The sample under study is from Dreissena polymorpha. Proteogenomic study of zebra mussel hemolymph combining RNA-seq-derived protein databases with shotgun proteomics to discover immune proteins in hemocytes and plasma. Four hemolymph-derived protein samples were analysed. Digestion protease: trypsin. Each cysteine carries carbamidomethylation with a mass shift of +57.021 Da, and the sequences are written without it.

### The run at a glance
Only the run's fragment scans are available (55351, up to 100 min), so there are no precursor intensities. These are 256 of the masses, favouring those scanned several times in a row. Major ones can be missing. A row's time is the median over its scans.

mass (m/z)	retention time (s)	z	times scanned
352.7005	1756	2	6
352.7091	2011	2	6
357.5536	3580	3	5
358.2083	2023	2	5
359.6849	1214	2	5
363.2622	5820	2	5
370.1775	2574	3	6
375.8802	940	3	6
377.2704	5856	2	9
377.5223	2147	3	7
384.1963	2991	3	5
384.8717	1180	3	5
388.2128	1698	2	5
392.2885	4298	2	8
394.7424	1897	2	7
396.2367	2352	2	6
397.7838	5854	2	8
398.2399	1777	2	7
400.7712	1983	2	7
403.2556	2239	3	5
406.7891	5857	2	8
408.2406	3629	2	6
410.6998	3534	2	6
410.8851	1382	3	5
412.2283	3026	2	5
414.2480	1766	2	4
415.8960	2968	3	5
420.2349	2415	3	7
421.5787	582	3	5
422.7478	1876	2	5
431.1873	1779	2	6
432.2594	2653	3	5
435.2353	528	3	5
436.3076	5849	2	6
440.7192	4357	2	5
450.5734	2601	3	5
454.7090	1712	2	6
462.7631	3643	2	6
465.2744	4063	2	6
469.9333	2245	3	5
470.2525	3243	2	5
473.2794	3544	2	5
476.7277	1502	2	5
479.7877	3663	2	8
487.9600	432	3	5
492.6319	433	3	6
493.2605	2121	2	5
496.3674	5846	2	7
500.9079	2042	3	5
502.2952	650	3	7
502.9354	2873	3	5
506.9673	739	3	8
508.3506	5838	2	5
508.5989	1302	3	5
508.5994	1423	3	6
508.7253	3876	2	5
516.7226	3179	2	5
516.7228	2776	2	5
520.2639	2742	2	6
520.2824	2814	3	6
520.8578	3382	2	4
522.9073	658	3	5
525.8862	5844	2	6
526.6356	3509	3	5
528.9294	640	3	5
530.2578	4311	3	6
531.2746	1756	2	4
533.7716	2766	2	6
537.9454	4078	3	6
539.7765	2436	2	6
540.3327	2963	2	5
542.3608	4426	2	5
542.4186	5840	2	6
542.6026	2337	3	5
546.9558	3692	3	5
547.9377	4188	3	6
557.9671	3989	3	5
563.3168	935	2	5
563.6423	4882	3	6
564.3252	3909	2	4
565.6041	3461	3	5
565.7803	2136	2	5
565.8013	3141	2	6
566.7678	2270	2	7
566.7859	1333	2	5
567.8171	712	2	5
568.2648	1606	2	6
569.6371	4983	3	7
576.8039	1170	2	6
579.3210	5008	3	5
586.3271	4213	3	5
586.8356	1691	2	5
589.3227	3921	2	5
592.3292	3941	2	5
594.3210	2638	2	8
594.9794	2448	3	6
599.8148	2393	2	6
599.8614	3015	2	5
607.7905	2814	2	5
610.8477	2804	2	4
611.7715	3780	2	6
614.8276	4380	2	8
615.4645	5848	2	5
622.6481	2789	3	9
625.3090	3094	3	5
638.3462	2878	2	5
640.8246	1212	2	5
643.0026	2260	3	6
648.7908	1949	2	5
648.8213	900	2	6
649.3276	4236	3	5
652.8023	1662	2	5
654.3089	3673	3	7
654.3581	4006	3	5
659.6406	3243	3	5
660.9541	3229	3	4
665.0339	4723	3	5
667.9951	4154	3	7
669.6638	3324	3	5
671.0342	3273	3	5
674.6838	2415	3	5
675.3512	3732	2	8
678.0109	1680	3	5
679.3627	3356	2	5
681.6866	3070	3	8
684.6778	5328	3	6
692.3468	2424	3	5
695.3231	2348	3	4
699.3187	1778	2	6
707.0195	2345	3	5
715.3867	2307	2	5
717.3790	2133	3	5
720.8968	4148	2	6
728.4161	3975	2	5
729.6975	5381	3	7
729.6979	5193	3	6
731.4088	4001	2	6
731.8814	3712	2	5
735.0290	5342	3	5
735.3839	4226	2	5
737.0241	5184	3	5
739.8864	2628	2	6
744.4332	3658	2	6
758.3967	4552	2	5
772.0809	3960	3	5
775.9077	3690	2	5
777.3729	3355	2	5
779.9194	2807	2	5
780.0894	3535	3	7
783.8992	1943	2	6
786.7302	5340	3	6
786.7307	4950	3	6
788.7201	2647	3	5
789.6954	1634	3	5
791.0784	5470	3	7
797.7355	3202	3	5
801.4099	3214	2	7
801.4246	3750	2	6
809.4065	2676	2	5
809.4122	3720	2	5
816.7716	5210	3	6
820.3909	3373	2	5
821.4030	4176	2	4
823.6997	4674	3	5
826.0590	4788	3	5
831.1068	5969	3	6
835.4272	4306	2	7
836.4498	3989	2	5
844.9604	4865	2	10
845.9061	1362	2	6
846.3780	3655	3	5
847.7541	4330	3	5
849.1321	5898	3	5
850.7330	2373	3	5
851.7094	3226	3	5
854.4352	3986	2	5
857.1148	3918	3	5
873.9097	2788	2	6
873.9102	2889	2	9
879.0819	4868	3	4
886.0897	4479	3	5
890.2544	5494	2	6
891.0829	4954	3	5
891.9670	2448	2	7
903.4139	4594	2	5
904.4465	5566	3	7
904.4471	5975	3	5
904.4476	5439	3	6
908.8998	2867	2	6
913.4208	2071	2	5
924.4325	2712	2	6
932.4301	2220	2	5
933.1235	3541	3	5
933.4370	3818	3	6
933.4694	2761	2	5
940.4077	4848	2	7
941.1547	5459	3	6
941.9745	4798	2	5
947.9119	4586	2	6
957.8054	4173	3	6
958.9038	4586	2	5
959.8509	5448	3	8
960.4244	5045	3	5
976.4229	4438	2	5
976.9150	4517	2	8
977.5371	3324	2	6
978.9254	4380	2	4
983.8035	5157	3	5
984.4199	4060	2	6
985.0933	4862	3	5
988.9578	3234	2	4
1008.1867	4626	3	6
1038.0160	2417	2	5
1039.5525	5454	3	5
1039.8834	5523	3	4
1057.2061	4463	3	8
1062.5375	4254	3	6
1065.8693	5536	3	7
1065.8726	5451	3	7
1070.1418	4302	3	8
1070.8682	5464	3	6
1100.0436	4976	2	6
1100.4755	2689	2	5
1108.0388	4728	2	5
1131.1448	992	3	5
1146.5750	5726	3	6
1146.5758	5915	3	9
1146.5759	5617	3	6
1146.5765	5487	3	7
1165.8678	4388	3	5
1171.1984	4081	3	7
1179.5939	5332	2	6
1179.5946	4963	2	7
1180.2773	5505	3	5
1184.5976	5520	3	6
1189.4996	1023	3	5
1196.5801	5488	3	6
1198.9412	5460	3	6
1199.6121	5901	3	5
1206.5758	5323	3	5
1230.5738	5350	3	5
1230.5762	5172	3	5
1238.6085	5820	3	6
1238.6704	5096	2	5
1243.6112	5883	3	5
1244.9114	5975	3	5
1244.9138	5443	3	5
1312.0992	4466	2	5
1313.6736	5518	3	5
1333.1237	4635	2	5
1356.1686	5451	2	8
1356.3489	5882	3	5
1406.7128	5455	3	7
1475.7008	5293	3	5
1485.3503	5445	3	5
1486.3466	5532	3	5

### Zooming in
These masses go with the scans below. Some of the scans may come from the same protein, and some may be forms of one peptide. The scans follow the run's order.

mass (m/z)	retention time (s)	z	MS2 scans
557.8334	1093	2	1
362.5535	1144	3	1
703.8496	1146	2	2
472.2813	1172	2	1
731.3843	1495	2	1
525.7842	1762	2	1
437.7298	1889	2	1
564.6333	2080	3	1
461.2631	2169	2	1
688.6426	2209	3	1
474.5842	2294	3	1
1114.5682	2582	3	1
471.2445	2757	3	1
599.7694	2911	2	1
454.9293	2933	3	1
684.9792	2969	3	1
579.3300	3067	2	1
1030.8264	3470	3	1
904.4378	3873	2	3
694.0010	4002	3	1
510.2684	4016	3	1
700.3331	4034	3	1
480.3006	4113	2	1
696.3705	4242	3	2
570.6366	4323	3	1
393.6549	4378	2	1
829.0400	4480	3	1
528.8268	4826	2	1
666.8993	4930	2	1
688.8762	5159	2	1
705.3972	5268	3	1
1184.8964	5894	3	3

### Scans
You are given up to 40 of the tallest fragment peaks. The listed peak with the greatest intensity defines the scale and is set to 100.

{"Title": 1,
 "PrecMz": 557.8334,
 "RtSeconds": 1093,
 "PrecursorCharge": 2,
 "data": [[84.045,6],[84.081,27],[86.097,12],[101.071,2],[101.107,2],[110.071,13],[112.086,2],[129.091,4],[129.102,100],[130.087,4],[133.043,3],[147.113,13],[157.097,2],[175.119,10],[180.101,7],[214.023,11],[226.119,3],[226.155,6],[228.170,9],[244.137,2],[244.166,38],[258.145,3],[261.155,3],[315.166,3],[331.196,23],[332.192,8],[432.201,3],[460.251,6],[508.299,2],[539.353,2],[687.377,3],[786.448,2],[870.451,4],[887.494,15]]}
First choice: VKTVNIQANK
Confidence in the match: secure
Next best: none in contention
Source protein: Uncharacterized protein (DPMN_099622, A0A9D4R8C5)
Ion assignments:
  129.102 y1-18
  84.081 immonium K-17
  887.494 y8
  147.113 y1
  86.097 immonium L/I
  228.170 b2
  332.192 y3
  460.251 y4
  84.045 immonium Q-17
  130.087 y1-17
  315.166 y3-17
  687.377 y6
  261.155 y2
  786.448 y7
  101.071 immonium Q
  508.299 y9^2+
  101.107 immonium K

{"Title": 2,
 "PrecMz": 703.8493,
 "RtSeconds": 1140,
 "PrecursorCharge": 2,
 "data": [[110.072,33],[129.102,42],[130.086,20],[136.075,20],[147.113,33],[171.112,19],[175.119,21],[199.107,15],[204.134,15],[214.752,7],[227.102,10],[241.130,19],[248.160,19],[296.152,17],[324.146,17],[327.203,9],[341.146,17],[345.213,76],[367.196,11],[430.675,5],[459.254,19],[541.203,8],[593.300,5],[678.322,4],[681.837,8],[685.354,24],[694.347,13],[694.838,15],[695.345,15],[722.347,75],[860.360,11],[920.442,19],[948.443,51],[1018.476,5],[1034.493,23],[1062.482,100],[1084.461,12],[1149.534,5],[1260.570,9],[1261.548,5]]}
First choice: TRYATEPENPTK
Confidence in the match: secure
Next best: none in contention
Source protein: Large ribosomal subunit protein uL22 (DPMN_110398, A0A9D4KBY9)
Ion assignments:
  1062.482 b9
  345.213 y3
  722.347 b6
  948.443 b8
  129.102 y1-18
  147.113 y1
  685.354 y6
  1034.493 a9
  136.075 immonium Y
  130.086 y1-17
  241.130 b2-17
  459.254 y4
  920.442 a8
  171.112 int. PT-28
  248.160 y2
  341.146 int. PEN
  695.345 precursor-18^2+ iso1
  694.838 precursor-18^2+
  199.107 int. PT
  694.347 a6
  227.102 int. EP
  1260.570 b11
  327.203 y3-18
  1149.534 y10
  593.300 b5

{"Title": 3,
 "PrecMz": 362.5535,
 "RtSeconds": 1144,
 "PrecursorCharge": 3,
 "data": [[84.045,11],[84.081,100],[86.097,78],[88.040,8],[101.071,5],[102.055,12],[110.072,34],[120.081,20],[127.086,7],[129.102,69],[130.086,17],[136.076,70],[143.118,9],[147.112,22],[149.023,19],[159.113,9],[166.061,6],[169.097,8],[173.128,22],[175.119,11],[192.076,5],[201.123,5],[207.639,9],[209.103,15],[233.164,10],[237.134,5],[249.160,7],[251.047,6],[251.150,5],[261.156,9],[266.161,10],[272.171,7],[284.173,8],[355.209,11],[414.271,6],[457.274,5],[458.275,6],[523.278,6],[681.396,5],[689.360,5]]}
First choice: YLKNVIAHK
Confidence in the match: secure
Next best: none in contention
Source protein: Large ribosomal subunit protein uL22 (DPMN_110398, A0A9D4KBY9)
Ion assignments:
  84.081 immonium K-17
  86.097 immonium L/I
  136.076 immonium Y
  129.102 y1-18
  110.072 immonium H
  147.112 y1
  130.086 y1-17
  355.209 y3
  266.161 y2-18
  284.173 y2
  249.160 a2
  681.396 y6

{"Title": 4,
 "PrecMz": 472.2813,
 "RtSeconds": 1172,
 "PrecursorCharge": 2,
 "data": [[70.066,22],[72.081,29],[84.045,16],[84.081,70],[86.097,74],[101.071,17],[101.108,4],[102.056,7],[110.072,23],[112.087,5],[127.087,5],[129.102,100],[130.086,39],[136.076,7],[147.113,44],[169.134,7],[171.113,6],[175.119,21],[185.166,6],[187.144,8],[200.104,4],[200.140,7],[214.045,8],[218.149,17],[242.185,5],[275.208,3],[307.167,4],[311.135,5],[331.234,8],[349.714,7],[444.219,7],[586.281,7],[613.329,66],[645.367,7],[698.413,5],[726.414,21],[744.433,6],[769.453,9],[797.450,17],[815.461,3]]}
First choice: LNQKELAK
Confidence in the match: outside chance
Next best: none in contention
Ion assignments:
  129.102 y1-18
  86.097 immonium L/I
  84.081 immonium K-17
  613.329 b5
  147.113 y1
  130.086 y1-17
  726.414 b6
  101.071 immonium Q
  797.450 b7
  218.149 y2
  84.045 immonium E-18
  769.453 a7
  331.234 y3
  349.714 y6-18^2+
  102.056 immonium E
  200.140 a2
  698.413 y6-18
  307.167 b5^2+
  101.108 immonium K

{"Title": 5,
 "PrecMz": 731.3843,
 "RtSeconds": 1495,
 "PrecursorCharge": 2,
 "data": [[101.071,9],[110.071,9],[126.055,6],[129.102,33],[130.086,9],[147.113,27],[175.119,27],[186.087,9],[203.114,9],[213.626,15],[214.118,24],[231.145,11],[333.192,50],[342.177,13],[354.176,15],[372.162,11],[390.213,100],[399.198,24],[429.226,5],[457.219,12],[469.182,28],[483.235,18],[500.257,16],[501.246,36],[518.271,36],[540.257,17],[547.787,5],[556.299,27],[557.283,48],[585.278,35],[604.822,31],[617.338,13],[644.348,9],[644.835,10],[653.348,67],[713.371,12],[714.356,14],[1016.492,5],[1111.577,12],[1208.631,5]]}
First choice: no confident match

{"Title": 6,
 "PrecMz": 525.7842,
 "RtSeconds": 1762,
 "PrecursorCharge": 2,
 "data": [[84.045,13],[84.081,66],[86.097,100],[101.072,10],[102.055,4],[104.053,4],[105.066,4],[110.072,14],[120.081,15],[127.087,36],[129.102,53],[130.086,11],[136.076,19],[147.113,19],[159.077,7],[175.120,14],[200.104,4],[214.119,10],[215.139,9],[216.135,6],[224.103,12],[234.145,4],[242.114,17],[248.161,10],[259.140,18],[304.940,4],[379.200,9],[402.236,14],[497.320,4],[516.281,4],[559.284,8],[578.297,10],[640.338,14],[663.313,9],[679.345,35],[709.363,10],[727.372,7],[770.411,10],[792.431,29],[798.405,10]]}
First choice: KDKSNVMTK
Confidence in the match: favoured
Next best: none in contention
Source protein: Uncharacterized protein (DPMN_039014, A0A9D4MFS3), if the peptide is right
Ion assignments:
  84.081 immonium K-17
  129.102 y1-18
  679.345 y6
  147.113 y1
  130.086 y1-17
  248.161 y2
  379.200 y3
  216.135 a2
  104.053 immonium M

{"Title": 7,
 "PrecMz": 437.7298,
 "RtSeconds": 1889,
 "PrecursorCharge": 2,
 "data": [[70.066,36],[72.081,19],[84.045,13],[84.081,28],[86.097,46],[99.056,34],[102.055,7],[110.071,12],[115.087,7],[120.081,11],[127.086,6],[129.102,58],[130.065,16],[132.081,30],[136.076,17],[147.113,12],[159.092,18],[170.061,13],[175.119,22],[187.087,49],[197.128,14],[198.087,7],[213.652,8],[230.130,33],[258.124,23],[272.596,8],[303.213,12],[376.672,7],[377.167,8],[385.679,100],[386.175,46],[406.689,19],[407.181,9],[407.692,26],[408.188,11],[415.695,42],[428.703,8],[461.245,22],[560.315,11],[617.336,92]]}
First choice: AWGVTQGR
Confidence in the match: secure
Next best: none in contention
Source protein: Large ribosomal subunit protein uL22 (DPMN_110398, A0A9D4KBY9)
Ion assignments:
  617.336 y6
  230.130 a2
  258.124 b2
  175.119 y1
  461.245 y4
  72.081 immonium V
  159.092 immonium W
  84.045 immonium Q-17
  560.315 y5

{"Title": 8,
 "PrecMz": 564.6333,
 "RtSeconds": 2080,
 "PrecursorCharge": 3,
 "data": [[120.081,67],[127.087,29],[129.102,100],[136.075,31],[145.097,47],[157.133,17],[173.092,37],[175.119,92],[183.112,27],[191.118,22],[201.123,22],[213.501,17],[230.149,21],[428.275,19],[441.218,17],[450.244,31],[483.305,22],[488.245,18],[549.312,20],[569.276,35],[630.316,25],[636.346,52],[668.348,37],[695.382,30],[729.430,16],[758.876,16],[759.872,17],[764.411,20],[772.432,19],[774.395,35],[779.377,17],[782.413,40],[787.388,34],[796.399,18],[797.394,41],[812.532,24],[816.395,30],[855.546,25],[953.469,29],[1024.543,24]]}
First choice: NRVLPDSLEVQHER
Confidence in the match: secure
Next best: none in contention
Source protein: Lethal giant larvae homologue 2 domain-containing protein (DPMN_035225, A0A9D4RMQ0)
Ion assignments:
  175.119 y1
  797.394 y6
  782.413 b7
  668.348 y5
  569.276 y4
  695.382 b6
  1024.543 b9
  483.305 b4
  764.411 b7-18
  779.377 y6-18
  441.218 y3

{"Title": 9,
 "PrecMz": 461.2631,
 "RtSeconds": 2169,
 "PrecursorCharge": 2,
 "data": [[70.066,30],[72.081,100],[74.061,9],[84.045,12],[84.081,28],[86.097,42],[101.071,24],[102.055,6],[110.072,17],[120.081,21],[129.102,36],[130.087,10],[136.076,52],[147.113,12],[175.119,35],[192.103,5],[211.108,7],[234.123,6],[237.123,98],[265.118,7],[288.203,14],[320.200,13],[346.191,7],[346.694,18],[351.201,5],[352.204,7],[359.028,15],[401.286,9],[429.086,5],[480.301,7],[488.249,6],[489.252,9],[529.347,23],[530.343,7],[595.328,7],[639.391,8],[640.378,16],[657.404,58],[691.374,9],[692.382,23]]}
First choice: TYQQILR
Confidence in the match: secure
Next best: none in contention
Source protein: TOG domain-containing protein (DPMN_058383, A0A9D4HG22)
Ion assignments:
  237.123 a2
  657.404 y5
  136.076 immonium Y
  86.097 immonium L/I
  175.119 y1
  101.071 immonium Q
  529.347 y4
  640.378 y5-17
  288.203 y2
  84.045 immonium Q-17
  401.286 y3
  74.061 a1
  265.118 b2

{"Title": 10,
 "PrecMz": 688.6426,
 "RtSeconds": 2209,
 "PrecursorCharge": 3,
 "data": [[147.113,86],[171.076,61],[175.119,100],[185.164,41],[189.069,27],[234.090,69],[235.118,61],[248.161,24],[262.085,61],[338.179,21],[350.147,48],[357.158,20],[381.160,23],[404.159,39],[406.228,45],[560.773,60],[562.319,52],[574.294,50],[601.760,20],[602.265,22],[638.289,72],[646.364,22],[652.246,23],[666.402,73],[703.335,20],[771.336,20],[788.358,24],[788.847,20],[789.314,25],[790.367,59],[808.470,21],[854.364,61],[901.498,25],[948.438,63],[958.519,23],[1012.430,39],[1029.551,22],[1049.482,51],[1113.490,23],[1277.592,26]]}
First choice: CTLNPHDLTGTSETQM[Oxidation]SR
Confidence in the match: probable
Next best: none in contention
Source protein: Lethal giant larvae homologue 2 domain-containing protein (DPMN_035225, A0A9D4RMQ0)
Ion assignments:
  175.119 y1
  638.289 y5
  234.090 a2
  948.438 y9-64
  262.085 b2
  854.364 y7
  790.367 y7-64
  1049.482 y10-64
  574.294 y5-64
  350.147 int. PHD
  1012.430 y9
  1277.592 y12-64
  788.358 y14^2+
  1113.490 y10
  703.335 y6-64
  357.158 b3-18

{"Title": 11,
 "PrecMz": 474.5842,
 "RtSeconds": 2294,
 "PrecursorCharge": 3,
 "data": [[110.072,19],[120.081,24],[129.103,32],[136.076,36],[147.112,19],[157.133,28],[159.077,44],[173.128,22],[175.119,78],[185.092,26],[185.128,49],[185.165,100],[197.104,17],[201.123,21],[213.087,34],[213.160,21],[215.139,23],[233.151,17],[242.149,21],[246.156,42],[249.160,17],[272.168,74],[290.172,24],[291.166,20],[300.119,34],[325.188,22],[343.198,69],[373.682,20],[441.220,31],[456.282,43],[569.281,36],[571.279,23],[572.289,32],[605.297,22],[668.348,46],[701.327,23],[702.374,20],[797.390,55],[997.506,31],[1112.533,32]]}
Relative to scan 8, the neutral mass is about 270.15 Da lighter. The peaks in common include that scan's y1, y3, y4, y5 and y6. Shifted by that mass: that scan's b4 to 213.160 (b2 here).
First choice: VLPDSLEVQHER
Confidence in the match: secure
Next best: none in contention
Source protein: Lethal giant larvae homologue 2 domain-containing protein (DPMN_035225, A0A9D4RMQ0)
Ion assignments:
  185.165 a2
  175.119 y1
  797.390 y6
  668.348 y5
  569.281 y4
  300.119 int. PDS
  1112.533 y9
  441.220 y3
  997.506 y8
  605.297 y10^2+
  213.160 b2
  110.072 immonium H

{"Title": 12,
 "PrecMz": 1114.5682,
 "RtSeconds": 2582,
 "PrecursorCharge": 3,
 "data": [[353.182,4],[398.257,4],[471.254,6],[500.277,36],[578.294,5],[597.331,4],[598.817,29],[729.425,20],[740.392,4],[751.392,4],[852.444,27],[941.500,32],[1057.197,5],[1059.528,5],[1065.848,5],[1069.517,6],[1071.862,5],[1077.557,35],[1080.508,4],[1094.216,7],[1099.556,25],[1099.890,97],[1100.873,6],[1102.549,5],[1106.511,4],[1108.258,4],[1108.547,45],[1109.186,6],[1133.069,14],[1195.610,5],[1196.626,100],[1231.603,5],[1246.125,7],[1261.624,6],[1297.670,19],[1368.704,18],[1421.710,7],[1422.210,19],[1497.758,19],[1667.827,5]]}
First choice: KIEEPPGTPQPGPSTSAGIEATPGTPDTKPVER
Confidence in the match: probable
Next best: none in contention
Source protein: Lethal giant larvae homologue 2 domain-containing protein (DPMN_035225, A0A9D4RMQ0)
Ion assignments:
  1196.626 y11
  1108.547 precursor-18^3+
  500.277 b4
  1077.557 b10
  941.500 y8
  598.817 y11^2+
  852.444 b8
  1099.556 y10
  729.425 y6
  1297.670 y12
  1422.210 b29^2+ iso1
  1497.758 y14
  1368.704 y13
  1133.069 y23^2+
  1421.710 b29^2+
  471.254 y8^2+
  1071.862 y32^3+
  1059.528 b10-18
  578.294 int. PPGTPQ
  1667.827 y16
  597.331 b5
  751.392 b7
  353.182 int. PPGT

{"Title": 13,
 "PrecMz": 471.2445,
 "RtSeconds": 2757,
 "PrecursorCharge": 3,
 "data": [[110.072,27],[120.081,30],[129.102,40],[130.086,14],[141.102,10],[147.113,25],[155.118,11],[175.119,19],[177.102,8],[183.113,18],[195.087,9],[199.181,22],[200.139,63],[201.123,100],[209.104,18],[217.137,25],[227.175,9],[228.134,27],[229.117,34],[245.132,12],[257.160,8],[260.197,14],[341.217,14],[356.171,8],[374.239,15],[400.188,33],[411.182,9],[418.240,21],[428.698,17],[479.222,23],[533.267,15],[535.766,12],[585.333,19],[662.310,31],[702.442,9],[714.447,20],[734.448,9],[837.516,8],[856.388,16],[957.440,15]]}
First choice: DLLLTGHEDGSVR
Confidence in the match: secure
Next best: none in contention
Source protein: Lethal giant larvae homologue 2 domain-containing protein (DPMN_035225, A0A9D4RMQ0)
Ion assignments:
  201.123 a2
  229.117 b2
  400.188 y7^2+
  662.310 y6
  110.072 immonium H
  479.222 y9^2+
  199.181 int. LL-28
  418.240 y4
  175.119 y1
  428.698 y8^2+
  856.388 y8
  957.440 y9
  533.267 y5
  535.766 y10^2+
  195.087 int. GH
  227.175 int. LL
  257.160 y2-17

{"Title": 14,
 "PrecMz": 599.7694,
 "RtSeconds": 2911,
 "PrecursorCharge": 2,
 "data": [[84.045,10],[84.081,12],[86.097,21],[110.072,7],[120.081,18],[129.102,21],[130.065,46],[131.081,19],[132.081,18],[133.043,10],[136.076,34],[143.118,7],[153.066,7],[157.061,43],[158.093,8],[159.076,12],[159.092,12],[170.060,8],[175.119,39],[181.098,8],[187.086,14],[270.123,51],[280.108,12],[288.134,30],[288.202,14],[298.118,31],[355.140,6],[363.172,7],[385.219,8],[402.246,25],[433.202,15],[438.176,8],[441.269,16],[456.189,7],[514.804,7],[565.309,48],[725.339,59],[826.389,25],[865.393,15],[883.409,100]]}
First choice: EWGTCYNIR
Confidence in the match: secure
Next best: none in contention
Source protein: Uncharacterized protein (DPMN_120027, A0A9D4GMZ3)
Ion assignments:
  883.409 y7
  725.339 y5
  565.309 y4
  175.119 y1
  136.076 immonium Y
  298.118 b2-18
  288.134 a2
  402.246 y3
  826.389 y6
  86.097 immonium L/I
  131.081 int. GT-28
  433.202 y7-18^2+
  865.393 y7-18
  288.202 y2
  159.092 immonium W
  159.076 int. GT
  84.045 immonium E-18
  133.043 immonium C(cam)
  158.093 y1-17
  385.219 y3-17
  456.189 b4-18
  363.172 y5^2+
  355.140 b3-18

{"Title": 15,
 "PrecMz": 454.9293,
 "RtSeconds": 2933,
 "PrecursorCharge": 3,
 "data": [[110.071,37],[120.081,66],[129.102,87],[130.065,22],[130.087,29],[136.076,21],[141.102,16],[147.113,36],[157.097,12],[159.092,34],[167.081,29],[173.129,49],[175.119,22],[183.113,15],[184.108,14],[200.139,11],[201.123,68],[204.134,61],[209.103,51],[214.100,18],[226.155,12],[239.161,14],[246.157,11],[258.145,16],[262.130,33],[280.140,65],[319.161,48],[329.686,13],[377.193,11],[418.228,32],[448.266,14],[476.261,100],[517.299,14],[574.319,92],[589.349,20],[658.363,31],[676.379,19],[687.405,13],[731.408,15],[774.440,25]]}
First choice: HAAPVISIGVVDGK
Confidence in the match: secure
Next best: none in contention
Source protein: Lethal giant larvae homologue 2 domain-containing protein (DPMN_035225, A0A9D4RMQ0)
Ion assignments:
  476.261 b5
  574.319 y6
  129.102 y1-18
  201.123 int. IS
  280.140 b3
  204.134 y2
  209.103 b2
  173.129 int. IS-28
  319.161 y3
  110.071 immonium H
  147.113 y1
  262.130 b3-18
  418.228 y4
  658.363 b7-18
  130.087 y1-17
  774.440 y8
  589.349 b6
  676.379 b7
  258.145 int. SIG
  183.113 int. IS-18
  448.266 a5
  517.299 y5
  687.405 y7
  329.686 b7-18^2+
  157.097 int. GV
  377.193 b4

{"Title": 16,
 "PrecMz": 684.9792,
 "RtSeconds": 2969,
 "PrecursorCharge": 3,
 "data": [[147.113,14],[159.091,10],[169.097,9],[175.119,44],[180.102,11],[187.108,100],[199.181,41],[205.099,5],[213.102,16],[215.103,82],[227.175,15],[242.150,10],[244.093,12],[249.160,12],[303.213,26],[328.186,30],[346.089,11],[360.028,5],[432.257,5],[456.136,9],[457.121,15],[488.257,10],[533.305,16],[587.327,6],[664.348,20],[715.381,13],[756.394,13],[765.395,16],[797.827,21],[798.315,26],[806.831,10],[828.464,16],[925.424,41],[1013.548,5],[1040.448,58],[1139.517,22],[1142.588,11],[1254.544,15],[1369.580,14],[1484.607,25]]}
First choice: DVIIQDDDVDCTMTEKR
Confidence in the match: secure
Next best: none in contention
Source protein: Protein kinase C (DPMN_093757, A0A9D4L651)
Ion assignments:
  187.108 a2
  215.103 b2
  1040.448 y8
  175.119 y1
  199.181 int. II-28
  925.424 y7
  328.186 b3
  798.315 y13-17^2+
  303.213 y2
  1484.607 y12
  1139.517 y9
  797.827 y13-18^2+
  664.348 y5
  533.305 y4
  765.395 y6
  227.175 int. II
  1254.544 y10
  1369.580 y11
  244.093 int. QD
  346.089 int. DDD
  806.831 y13^2+
  242.150 int. IQ
  432.257 y3

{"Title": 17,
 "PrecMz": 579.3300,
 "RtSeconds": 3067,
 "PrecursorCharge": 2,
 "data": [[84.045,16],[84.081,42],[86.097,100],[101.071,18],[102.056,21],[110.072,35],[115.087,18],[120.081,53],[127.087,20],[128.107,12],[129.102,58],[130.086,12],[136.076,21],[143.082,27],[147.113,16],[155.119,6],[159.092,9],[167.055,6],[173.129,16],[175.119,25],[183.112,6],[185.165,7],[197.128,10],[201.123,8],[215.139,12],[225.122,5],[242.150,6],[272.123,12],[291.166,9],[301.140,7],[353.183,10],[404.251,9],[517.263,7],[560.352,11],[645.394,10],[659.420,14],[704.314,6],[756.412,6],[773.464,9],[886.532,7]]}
First choice: AAELQLQLGSK
Confidence in the match: secure
Next best: none in contention
Source protein: Alpha-soluble NSF attachment protein (DPMN_101682, A0A9D4R8J9)
Ion assignments:
  86.097 immonium L/I
  129.102 y1-18
  84.081 immonium K-17
  143.082 b2
  102.056 immonium E
  101.071 immonium Q
  115.087 a2
  147.113 y1
  84.045 immonium E-18
  272.123 b3
  130.086 y1-17
  645.394 y6
  291.166 y3
  404.251 y4
  886.532 y8

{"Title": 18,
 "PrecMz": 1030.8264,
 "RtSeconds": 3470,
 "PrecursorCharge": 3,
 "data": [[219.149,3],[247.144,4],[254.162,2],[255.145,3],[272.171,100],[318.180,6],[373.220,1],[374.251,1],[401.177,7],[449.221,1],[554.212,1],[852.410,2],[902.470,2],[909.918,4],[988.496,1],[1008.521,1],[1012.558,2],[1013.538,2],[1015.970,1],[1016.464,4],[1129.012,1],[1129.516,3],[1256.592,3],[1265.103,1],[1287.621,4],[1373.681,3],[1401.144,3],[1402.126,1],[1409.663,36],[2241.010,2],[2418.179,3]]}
First choice: FVAMLPEPDDRVSNNSLSVSSGDERDPR isolated at M+1
Confidence in the match: uncertain
Next best: none in contention
Source protein: Protein kinase C (DPMN_093757, A0A9D4L651), if the peptide is right
Ion assignments:
  272.171 y2
  1409.663 b26^2+
  401.177 int. DER
  318.180 b3
  247.144 b2
  1401.144 b26-17^2+
  219.149 a2
  255.145 y2-17
  254.162 y2-18
  449.221 b4
  554.212 int. PEPDD

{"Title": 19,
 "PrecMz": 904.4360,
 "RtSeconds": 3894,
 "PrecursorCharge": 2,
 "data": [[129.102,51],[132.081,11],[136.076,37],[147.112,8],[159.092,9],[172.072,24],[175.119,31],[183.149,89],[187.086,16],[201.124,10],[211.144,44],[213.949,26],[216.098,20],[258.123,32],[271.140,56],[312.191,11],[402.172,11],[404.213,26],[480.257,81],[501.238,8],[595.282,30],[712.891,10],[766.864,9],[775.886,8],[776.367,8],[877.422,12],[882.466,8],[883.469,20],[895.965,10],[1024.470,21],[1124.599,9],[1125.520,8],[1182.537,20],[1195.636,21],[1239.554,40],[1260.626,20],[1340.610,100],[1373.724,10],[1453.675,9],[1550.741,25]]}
First choice: AWPITGGTSENVN[Deamidated]GFTR
Confidence in the match: secure
Next best: none in contention
Source protein: Lethal giant larvae homologue 2 domain-containing protein (DPMN_035225, A0A9D4RMQ0)
Ion assignments:
  1340.610 y13
  183.149 int. PI-28
  480.257 y4
  211.144 int. PI
  1239.554 y12
  258.123 b2
  175.119 y1
  595.282 y5
  1550.741 y15
  1024.470 y9
  1182.537 y11
  216.098 int. TGG
  312.191 int. PIT
  159.092 immonium W
  766.864 y15-18^2+
  1453.675 y14
  1125.520 y10

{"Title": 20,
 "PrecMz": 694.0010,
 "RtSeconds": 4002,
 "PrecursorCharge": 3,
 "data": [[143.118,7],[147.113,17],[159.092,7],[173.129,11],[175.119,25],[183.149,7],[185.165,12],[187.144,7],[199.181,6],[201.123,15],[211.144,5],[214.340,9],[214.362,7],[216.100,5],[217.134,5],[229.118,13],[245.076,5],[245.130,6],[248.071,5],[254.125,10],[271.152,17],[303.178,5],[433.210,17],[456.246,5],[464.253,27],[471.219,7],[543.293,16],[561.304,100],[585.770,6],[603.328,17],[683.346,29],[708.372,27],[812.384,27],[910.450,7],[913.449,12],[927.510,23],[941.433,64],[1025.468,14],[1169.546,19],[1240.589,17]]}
First choice: NRPLSDEELDAMFPPGYK isolated at M+1
Confidence in the match: secure
Next best: none in contention
Source protein: TOG domain-containing protein (DPMN_058383, A0A9D4HG22)
Ion assignments:
  561.304 y5
  941.433 b8
  683.346 b6
  708.372 y6
  464.253 y4
  812.384 b7
  1169.546 b10
  1240.589 b11
  147.113 y1
  271.152 b2
  201.123 int. LS
  1025.468 y9
  229.118 int. LD
  173.129 int. LS-28
  254.125 b2-17
  183.149 int. PL-28
  471.219 b8^2+
  910.450 y8
  245.130 int. FP
  211.144 int. PL
  245.076 int. DE
  217.134 int. FP-28

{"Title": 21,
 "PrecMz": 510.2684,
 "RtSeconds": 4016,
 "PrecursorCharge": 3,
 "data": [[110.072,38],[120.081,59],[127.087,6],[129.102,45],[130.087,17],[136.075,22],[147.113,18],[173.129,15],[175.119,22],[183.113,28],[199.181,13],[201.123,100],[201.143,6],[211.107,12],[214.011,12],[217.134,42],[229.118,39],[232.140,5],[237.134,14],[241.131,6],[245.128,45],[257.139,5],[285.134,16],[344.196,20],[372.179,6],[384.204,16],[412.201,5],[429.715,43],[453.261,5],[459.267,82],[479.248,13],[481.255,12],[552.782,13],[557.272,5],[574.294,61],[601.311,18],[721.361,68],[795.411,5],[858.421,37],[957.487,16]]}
First choice: EVVPFVHFN[Deamidated]GAVGR
Confidence in the match: secure
Next best: none in contention
Source protein: Large ribosomal subunit protein uL22 (DPMN_110398, A0A9D4KBY9)
Ion assignments:
  201.123 a2
  459.267 y5
  721.361 y7
  574.294 y6
  120.081 immonium F
  245.128 int. PF
  429.715 y8^2+
  217.134 int. PF-28
  229.118 b2
  110.072 immonium H
  858.421 y8
  175.119 y1
  344.196 int. VPF
  601.311 y11^2+
  957.487 y9
  285.134 int. HF
  384.204 int. FVH
  237.134 int. VH
  479.248 y9^2+
  552.782 y10^2+
  481.255 int. PFVH
  211.107 b2-18
  232.140 y2
  557.272 y6-17
  257.139 int. HF-28

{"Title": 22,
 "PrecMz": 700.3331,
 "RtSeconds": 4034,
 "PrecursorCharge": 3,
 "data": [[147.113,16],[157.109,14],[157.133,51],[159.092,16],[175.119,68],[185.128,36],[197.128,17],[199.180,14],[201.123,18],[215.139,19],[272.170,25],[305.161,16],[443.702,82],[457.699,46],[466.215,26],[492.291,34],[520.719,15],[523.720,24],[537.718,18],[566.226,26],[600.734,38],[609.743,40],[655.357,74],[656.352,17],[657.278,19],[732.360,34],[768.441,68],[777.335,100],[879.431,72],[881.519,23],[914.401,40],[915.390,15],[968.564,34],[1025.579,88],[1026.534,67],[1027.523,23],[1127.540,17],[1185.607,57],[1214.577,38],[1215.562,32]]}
First choice: RPTFCDHCGSLLYGLFR
Confidence in the match: probable
Next best: none in contention
Source protein: Protein kinase C (DPMN_093757, A0A9D4L651)
Ion assignments:
  777.335 b6
  1025.579 y9
  655.357 y5
  175.119 y1
  768.441 y6
  1185.607 y10
  457.699 b7^2+
  914.401 b7
  609.743 b10^2+
  600.734 b10-18^2+
  968.564 y8
  492.291 y4
  566.226 b9^2+
  881.519 y7
  657.278 b11-18^2+
  537.718 b8^2+
  201.123 int. SL
  305.161 y2-17
  157.109 y1-18

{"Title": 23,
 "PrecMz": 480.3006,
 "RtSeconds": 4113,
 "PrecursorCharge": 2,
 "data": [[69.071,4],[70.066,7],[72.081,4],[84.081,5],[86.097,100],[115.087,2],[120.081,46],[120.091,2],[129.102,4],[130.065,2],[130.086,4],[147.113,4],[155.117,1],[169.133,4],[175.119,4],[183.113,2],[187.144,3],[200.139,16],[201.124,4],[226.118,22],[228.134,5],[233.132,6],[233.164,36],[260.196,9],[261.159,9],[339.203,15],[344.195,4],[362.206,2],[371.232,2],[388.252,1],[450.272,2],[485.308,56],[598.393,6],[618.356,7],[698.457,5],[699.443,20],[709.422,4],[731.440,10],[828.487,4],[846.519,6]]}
First choice: IFTLPQLK
Confidence in the match: secure
Next best: none in contention
Source protein: Lethal giant larvae homologue 2 domain-containing protein (DPMN_035225, A0A9D4RMQ0)
Ion assignments:
  86.097 immonium L/I
  485.308 y4
  120.081 immonium F
  233.164 a2
  226.118 int. PQ
  699.443 y6
  339.203 int. LPQ
  260.196 y2
  261.159 b2
  70.066 immonium P
  598.393 y5
  84.081 immonium K-17
  344.195 b3-18
  147.113 y1
  130.086 y1-17
  129.102 y1-18
  828.487 y7-18
  371.232 y3-17
  362.206 b3
  388.252 y3

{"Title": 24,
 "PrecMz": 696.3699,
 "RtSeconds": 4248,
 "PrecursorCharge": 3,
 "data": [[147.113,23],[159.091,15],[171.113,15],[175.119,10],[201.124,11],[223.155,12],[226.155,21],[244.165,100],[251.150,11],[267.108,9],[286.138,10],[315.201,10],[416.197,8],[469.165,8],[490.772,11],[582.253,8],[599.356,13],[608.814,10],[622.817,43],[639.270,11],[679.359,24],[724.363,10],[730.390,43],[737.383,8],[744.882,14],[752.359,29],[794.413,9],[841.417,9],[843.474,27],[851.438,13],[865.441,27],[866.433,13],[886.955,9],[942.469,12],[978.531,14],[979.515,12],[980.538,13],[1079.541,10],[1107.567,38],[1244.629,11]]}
First choice: GLDTDHLIIEHIMVNAAPK
Confidence in the match: secure
Next best: none in contention
Source protein: Large ribosomal subunit protein uL22 (DPMN_110398, A0A9D4KBY9)
Ion assignments:
  244.165 y2
  730.390 y7
  622.817 b11^2+
  1107.567 b10
  752.359 b7
  865.441 b8
  843.474 y8
  679.359 b12^2+
  147.113 y1
  226.155 y2-18
  171.113 b2
  744.882 b13^2+
  978.531 b9
  599.356 y6
  851.438 b15^2+
  980.538 y9
  223.155 int. HL-28
  490.772 y9^2+
  251.150 int. HL
  639.270 b6
  1244.629 b11
  724.363 a7
  286.138 b3
  315.201 y3
  794.413 b14^2+
  267.108 int. EH
  886.955 b16^2+
  469.165 int. DTDH
  416.197 int. MVNA

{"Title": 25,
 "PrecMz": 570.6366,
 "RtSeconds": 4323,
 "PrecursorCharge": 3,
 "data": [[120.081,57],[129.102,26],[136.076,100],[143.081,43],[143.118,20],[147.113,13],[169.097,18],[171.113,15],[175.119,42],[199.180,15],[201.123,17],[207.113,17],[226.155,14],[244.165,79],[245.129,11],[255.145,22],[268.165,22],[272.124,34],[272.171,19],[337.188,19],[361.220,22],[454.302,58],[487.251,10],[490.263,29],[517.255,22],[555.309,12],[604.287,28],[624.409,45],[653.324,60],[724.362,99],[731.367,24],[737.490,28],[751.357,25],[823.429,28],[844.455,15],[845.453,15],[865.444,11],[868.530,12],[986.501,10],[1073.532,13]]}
First choice: TAKADPFIIFSGGMPR isolated at M+2
Confidence in the match: secure
Next best: none in contention
Source protein: Lethal giant larvae homologue 2 domain-containing protein (DPMN_035225, A0A9D4RMQ0)
Ion assignments:
  120.081 immonium F
  175.119 y1
  604.287 y6
  751.357 y7
  731.367 b7
  517.255 y5
  255.145 y2-17
  272.171 y2
  845.453 b8 iso1
  844.455 b8
  487.251 b5

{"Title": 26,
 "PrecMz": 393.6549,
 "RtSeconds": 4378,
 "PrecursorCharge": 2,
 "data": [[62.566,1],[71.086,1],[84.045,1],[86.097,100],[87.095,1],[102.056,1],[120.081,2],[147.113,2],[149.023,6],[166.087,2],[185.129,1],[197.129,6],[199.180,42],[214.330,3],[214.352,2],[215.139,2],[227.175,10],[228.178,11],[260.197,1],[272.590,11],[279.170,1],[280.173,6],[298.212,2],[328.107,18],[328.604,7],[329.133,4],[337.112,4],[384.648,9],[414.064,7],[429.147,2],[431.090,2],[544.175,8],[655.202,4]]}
First choice: no peptide assigned

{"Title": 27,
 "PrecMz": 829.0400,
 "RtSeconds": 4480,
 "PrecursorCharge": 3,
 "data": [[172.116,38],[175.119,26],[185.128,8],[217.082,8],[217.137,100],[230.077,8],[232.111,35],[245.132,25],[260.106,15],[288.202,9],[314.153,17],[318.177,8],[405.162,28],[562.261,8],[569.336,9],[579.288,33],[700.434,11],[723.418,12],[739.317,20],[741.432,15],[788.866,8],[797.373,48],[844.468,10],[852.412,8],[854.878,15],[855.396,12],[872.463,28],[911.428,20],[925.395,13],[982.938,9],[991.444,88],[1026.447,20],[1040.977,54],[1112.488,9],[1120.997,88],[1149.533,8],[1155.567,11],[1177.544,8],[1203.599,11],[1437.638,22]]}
First choice: MICVCLDRPWQTWCPSGYR
Confidence in the match: secure
Next best: none in contention
Source protein: Uncharacterized protein (DPMN_120027, A0A9D4GMZ3)
Ion assignments:
  217.137 a2
  1120.997 y17^2+
  991.444 y15^2+
  1040.977 y16^2+
  797.373 y12^2+
  232.111 int. CV-28
  579.288 y5
  405.162 b3
  175.119 y1
  245.132 b2
  1437.638 y11
  739.317 y6
  911.428 y14^2+
  1026.447 y8
  260.106 int. CV
  854.878 y13^2+
  925.395 y7
  1112.488 y17-17^2+
  982.938 y15-17^2+
  1177.544 y18^2+
  788.866 y12-17^2+
  562.261 y5-17

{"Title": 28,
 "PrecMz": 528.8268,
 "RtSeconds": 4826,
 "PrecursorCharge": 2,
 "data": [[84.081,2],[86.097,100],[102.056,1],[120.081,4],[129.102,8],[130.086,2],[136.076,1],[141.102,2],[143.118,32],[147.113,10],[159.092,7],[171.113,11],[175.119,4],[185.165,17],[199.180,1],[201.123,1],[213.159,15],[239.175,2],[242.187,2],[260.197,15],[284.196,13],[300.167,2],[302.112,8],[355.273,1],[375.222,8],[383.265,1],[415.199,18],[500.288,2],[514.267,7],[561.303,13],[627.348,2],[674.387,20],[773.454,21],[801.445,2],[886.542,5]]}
First choice: GLIVLWDIK
Confidence in the match: secure
Next best: none in contention
Source protein: Lethal giant larvae homologue 2 domain-containing protein (DPMN_035225, A0A9D4RMQ0)
Ion assignments:
  86.097 immonium L/I
  143.118 a2
  773.454 y6
  674.387 y5
  415.199 int. LWD
  185.165 int. IV-28
  260.197 y2
  213.159 int. IV
  284.196 b3
  561.303 y4
  171.113 b2
  147.113 y1
  375.222 y3
  302.112 int. WD
  129.102 y1-18
  514.267 int. VLWD
  159.092 immonium W
  886.542 y7
  84.081 immonium K-17
  130.086 y1-17
  242.187 y2-18
  383.265 b4
  355.273 a4

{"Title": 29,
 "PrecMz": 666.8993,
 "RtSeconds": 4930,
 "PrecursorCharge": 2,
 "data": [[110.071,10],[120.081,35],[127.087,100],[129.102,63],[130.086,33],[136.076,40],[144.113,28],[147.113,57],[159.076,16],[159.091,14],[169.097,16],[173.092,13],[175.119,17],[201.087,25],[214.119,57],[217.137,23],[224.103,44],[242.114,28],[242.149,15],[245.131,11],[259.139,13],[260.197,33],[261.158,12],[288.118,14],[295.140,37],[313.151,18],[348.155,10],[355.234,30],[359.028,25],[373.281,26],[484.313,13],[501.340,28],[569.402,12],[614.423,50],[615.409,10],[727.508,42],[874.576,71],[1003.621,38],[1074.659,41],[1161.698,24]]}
First choice: K[Carbamyl]SAEFLLQLLK
Confidence in the match: probable
Next best: none in contention
Source protein: Large ribosomal subunit protein uL22 (DPMN_110398, A0A9D4KBY9)
Ion assignments:
  874.576 y7
  129.102 y1-18
  147.113 y1
  614.423 y5
  727.508 y6
  1074.659 y9
  1003.621 y8
  120.081 immonium F
  130.086 y1-17
  260.197 y2
  355.234 int. LLQ
  501.340 y4
  242.114 b2-17
  144.113 a1
  373.281 y3
  201.087 int. AE
  1161.698 y10
  313.151 b3-17
  159.076 int. SA
  242.149 int. LQ
  288.118 int. SAE
  259.139 b2
  484.313 y4-17
  173.092 int. AE-28
  261.158 int. FL
  348.155 int. AEF

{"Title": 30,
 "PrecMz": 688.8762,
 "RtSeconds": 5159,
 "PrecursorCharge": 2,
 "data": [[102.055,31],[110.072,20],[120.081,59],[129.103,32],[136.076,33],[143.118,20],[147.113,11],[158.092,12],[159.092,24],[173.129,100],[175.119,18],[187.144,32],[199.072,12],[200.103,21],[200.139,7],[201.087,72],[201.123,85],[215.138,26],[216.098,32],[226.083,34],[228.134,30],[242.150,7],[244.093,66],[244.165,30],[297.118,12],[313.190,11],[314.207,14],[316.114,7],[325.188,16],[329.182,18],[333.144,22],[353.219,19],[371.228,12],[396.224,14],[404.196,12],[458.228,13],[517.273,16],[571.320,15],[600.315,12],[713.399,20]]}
First choice: SLIGFAQLTINEA
Confidence in the match: probable
Next best: none in contention
Source protein: Uncharacterized protein (DPMN_063137, A0A9D4HJW3)
Ion assignments:
  173.129 a2
  201.123 b2
  201.087 y2-18
  120.081 immonium F
  102.055 immonium E
  333.144 y3
  353.219 b4-18
  329.182 int. TIN
  571.320 b6-18
  314.207 b3
  458.228 int. TINE
  404.196 int. GFAQ
  371.228 b4
  313.190 int. AQL
  316.114 y3-17

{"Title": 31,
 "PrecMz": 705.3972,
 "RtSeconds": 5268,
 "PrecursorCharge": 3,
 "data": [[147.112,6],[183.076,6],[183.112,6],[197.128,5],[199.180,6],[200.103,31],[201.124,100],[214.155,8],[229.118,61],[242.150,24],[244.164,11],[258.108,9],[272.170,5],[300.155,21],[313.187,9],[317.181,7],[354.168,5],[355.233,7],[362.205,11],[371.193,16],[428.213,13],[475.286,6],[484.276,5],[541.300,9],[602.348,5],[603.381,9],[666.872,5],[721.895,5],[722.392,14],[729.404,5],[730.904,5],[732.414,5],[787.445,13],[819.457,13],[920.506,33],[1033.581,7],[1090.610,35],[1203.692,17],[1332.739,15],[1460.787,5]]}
First choice: DLAQILQELGITSEKLSQK
Confidence in the match: secure
Next best: none in contention
Source protein: Protein kinase C (DPMN_093757, A0A9D4L651)
Ion assignments:
  201.124 a2
  229.118 b2
  1090.610 y10
  920.506 y8
  200.103 int. AQ
  242.150 int. QI
  300.155 b3
  1203.692 y11
  371.193 int. LQE
  1332.739 y12
  722.392 y13-17^2+
  428.213 b4
  787.445 y14^2+
  819.457 y7
  362.205 y3
  541.300 b5
  603.381 y5
  258.108 int. QE
  313.187 int. LAQ
  214.155 int. QI-28
  355.233 int. QIL
  1033.581 y9
  475.286 y4
  147.112 y1
  602.348 y11^2+
  721.895 y13-18^2+
  732.414 y6
  666.872 y12^2+
  484.276 int. ILQE
  730.904 y13^2+
  1460.787 y13

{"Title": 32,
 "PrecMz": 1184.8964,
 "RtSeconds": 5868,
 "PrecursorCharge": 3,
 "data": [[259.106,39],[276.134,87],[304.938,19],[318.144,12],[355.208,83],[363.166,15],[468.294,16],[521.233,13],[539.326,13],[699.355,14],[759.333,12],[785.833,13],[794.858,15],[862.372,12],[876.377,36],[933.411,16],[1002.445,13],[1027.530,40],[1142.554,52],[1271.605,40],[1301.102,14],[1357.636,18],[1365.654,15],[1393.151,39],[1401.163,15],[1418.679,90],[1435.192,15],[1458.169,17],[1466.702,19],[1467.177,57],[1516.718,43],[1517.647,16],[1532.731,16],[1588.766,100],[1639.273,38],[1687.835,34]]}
First choice: no confident match

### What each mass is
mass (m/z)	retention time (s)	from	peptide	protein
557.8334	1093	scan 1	VKTVNIQANK	Uncharacterized protein (A0A9D4R8C5)
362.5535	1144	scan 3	YLKNVIAHK	Large ribosomal subunit protein uL22 (A0A9D4KBY9)
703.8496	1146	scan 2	TRYATEPENPTK	Large ribosomal subunit protein uL22 (A0A9D4KBY9)
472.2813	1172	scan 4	LNQKELAK (only a guess)	-
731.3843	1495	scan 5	no label	-
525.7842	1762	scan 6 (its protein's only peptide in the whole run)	KDKSNVMTK (uncertain)	Uncharacterized protein (A0A9D4MFS3), if the peptide is right (rests on one peptide)
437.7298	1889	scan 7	AWGVTQGR	Large ribosomal subunit protein uL22 (A0A9D4KBY9)
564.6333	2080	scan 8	NRVLPDSLEVQHER	Lethal giant larvae homologue 2 domain-containing protein (A0A9D4RMQ0)
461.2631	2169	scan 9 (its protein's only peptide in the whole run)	TYQQILR	TOG domain-containing protein (A0A9D4HG22) (rests on one peptide)
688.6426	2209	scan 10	CTLNPHDLTGTSETQM[Oxidation]SR	Lethal giant larvae homologue 2 domain-containing protein (A0A9D4RMQ0)
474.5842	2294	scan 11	VLPDSLEVQHER	Lethal giant larvae homologue 2 domain-containing protein (A0A9D4RMQ0)
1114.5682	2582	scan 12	KIEEPPGTPQPGPSTSAGIEATPGTPDTKPVER	Lethal giant larvae homologue 2 domain-containing protein (A0A9D4RMQ0)
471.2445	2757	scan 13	DLLLTGHEDGSVR	Lethal giant larvae homologue 2 domain-containing protein (A0A9D4RMQ0)
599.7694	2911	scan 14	EWGTCYNIR	Uncharacterized protein (A0A9D4GMZ3)
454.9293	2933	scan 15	HAAPVISIGVVDGK	Lethal giant larvae homologue 2 domain-containing protein (A0A9D4RMQ0)
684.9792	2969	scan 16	DVIIQDDDVDCTMTEKR	Protein kinase C (A0A9D4L651)
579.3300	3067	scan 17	AAELQLQLGSK	Alpha-soluble NSF attachment protein (A0A9D4R8J9)
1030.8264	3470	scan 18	FVAMLPEPDDRVSNNSLSVSSGDERDPR isolated at M+1 (uncertain)	Protein kinase C (A0A9D4L651), if the peptide is right
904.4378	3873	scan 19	AWPITGGTSENVN[Deamidated]GFTR	Lethal giant larvae homologue 2 domain-containing protein (A0A9D4RMQ0)
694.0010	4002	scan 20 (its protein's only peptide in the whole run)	NRPLSDEELDAMFPPGYK isolated at M+1	TOG domain-containing protein (A0A9D4HG22) (rests on one peptide)
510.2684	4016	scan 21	EVVPFVHFN[Deamidated]GAVGR	Large ribosomal subunit protein uL22 (A0A9D4KBY9)
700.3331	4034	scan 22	RPTFCDHCGSLLYGLFR	Protein kinase C (A0A9D4L651)
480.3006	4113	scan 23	IFTLPQLK	Lethal giant larvae homologue 2 domain-containing protein (A0A9D4RMQ0)
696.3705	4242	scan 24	GLDTDHLIIEHIMVNAAPK	Large ribosomal subunit protein uL22 (A0A9D4KBY9)
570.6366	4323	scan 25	TAKADPFIIFSGGMPR isolated at M+2	Lethal giant larvae homologue 2 domain-containing protein (A0A9D4RMQ0)
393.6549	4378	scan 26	no label	-
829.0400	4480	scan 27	MICVCLDRPWQTWCPSGYR	Uncharacterized protein (A0A9D4GMZ3)
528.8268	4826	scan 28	GLIVLWDIK	Lethal giant larvae homologue 2 domain-containing protein (A0A9D4RMQ0)
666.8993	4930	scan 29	K[Carbamyl]SAEFLLQLLK	Large ribosomal subunit protein uL22 (A0A9D4KBY9)
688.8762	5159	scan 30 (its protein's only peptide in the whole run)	SLIGFAQLTINEA	Uncharacterized protein (A0A9D4HJW3) (rests on one peptide)
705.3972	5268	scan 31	DLAQILQELGITSEKLSQK	Protein kinase C (A0A9D4L651)
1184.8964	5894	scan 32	no label	-

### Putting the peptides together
- Scans 2, 3, 7, 21, 24 and 29: 6 peptides of Large ribosomal subunit protein uL22 (DPMN_110398, A0A9D4KBY9). These scans cover residues 2-13, 47-69, 75-82, 86-96 and 106-124 of its 186 residues.
- Scans 8, 10, 11, 12, 13, 15, 19, 23, 25 and 28: 10 peptides of Lethal giant larvae homologue 2 domain-containing protein (DPMN_035225, A0A9D4RMQ0). These scans cover residues 208-216, 285-300, 419-448, 625-642, 677-709, 783-810 and 832-839 of its 1100 residues.
- Scans 9 and 20: 2 peptides of TOG domain-containing protein (DPMN_058383, A0A9D4HG22). These scans cover residues 212-218 and 497-514 of its 1406 residues.
- Scans 14 and 27: 2 peptides of Uncharacterized protein (DPMN_120027, A0A9D4GMZ3). These scans cover residues 90-117 of its 127 residues.
- Scans 16, 22 and 31: 3 peptides of Protein kinase C (DPMN_093757, A0A9D4L651). These scans cover residues 252-268, 298-316 and 420-436 of its 729 residues. Scan 18 may belong here too.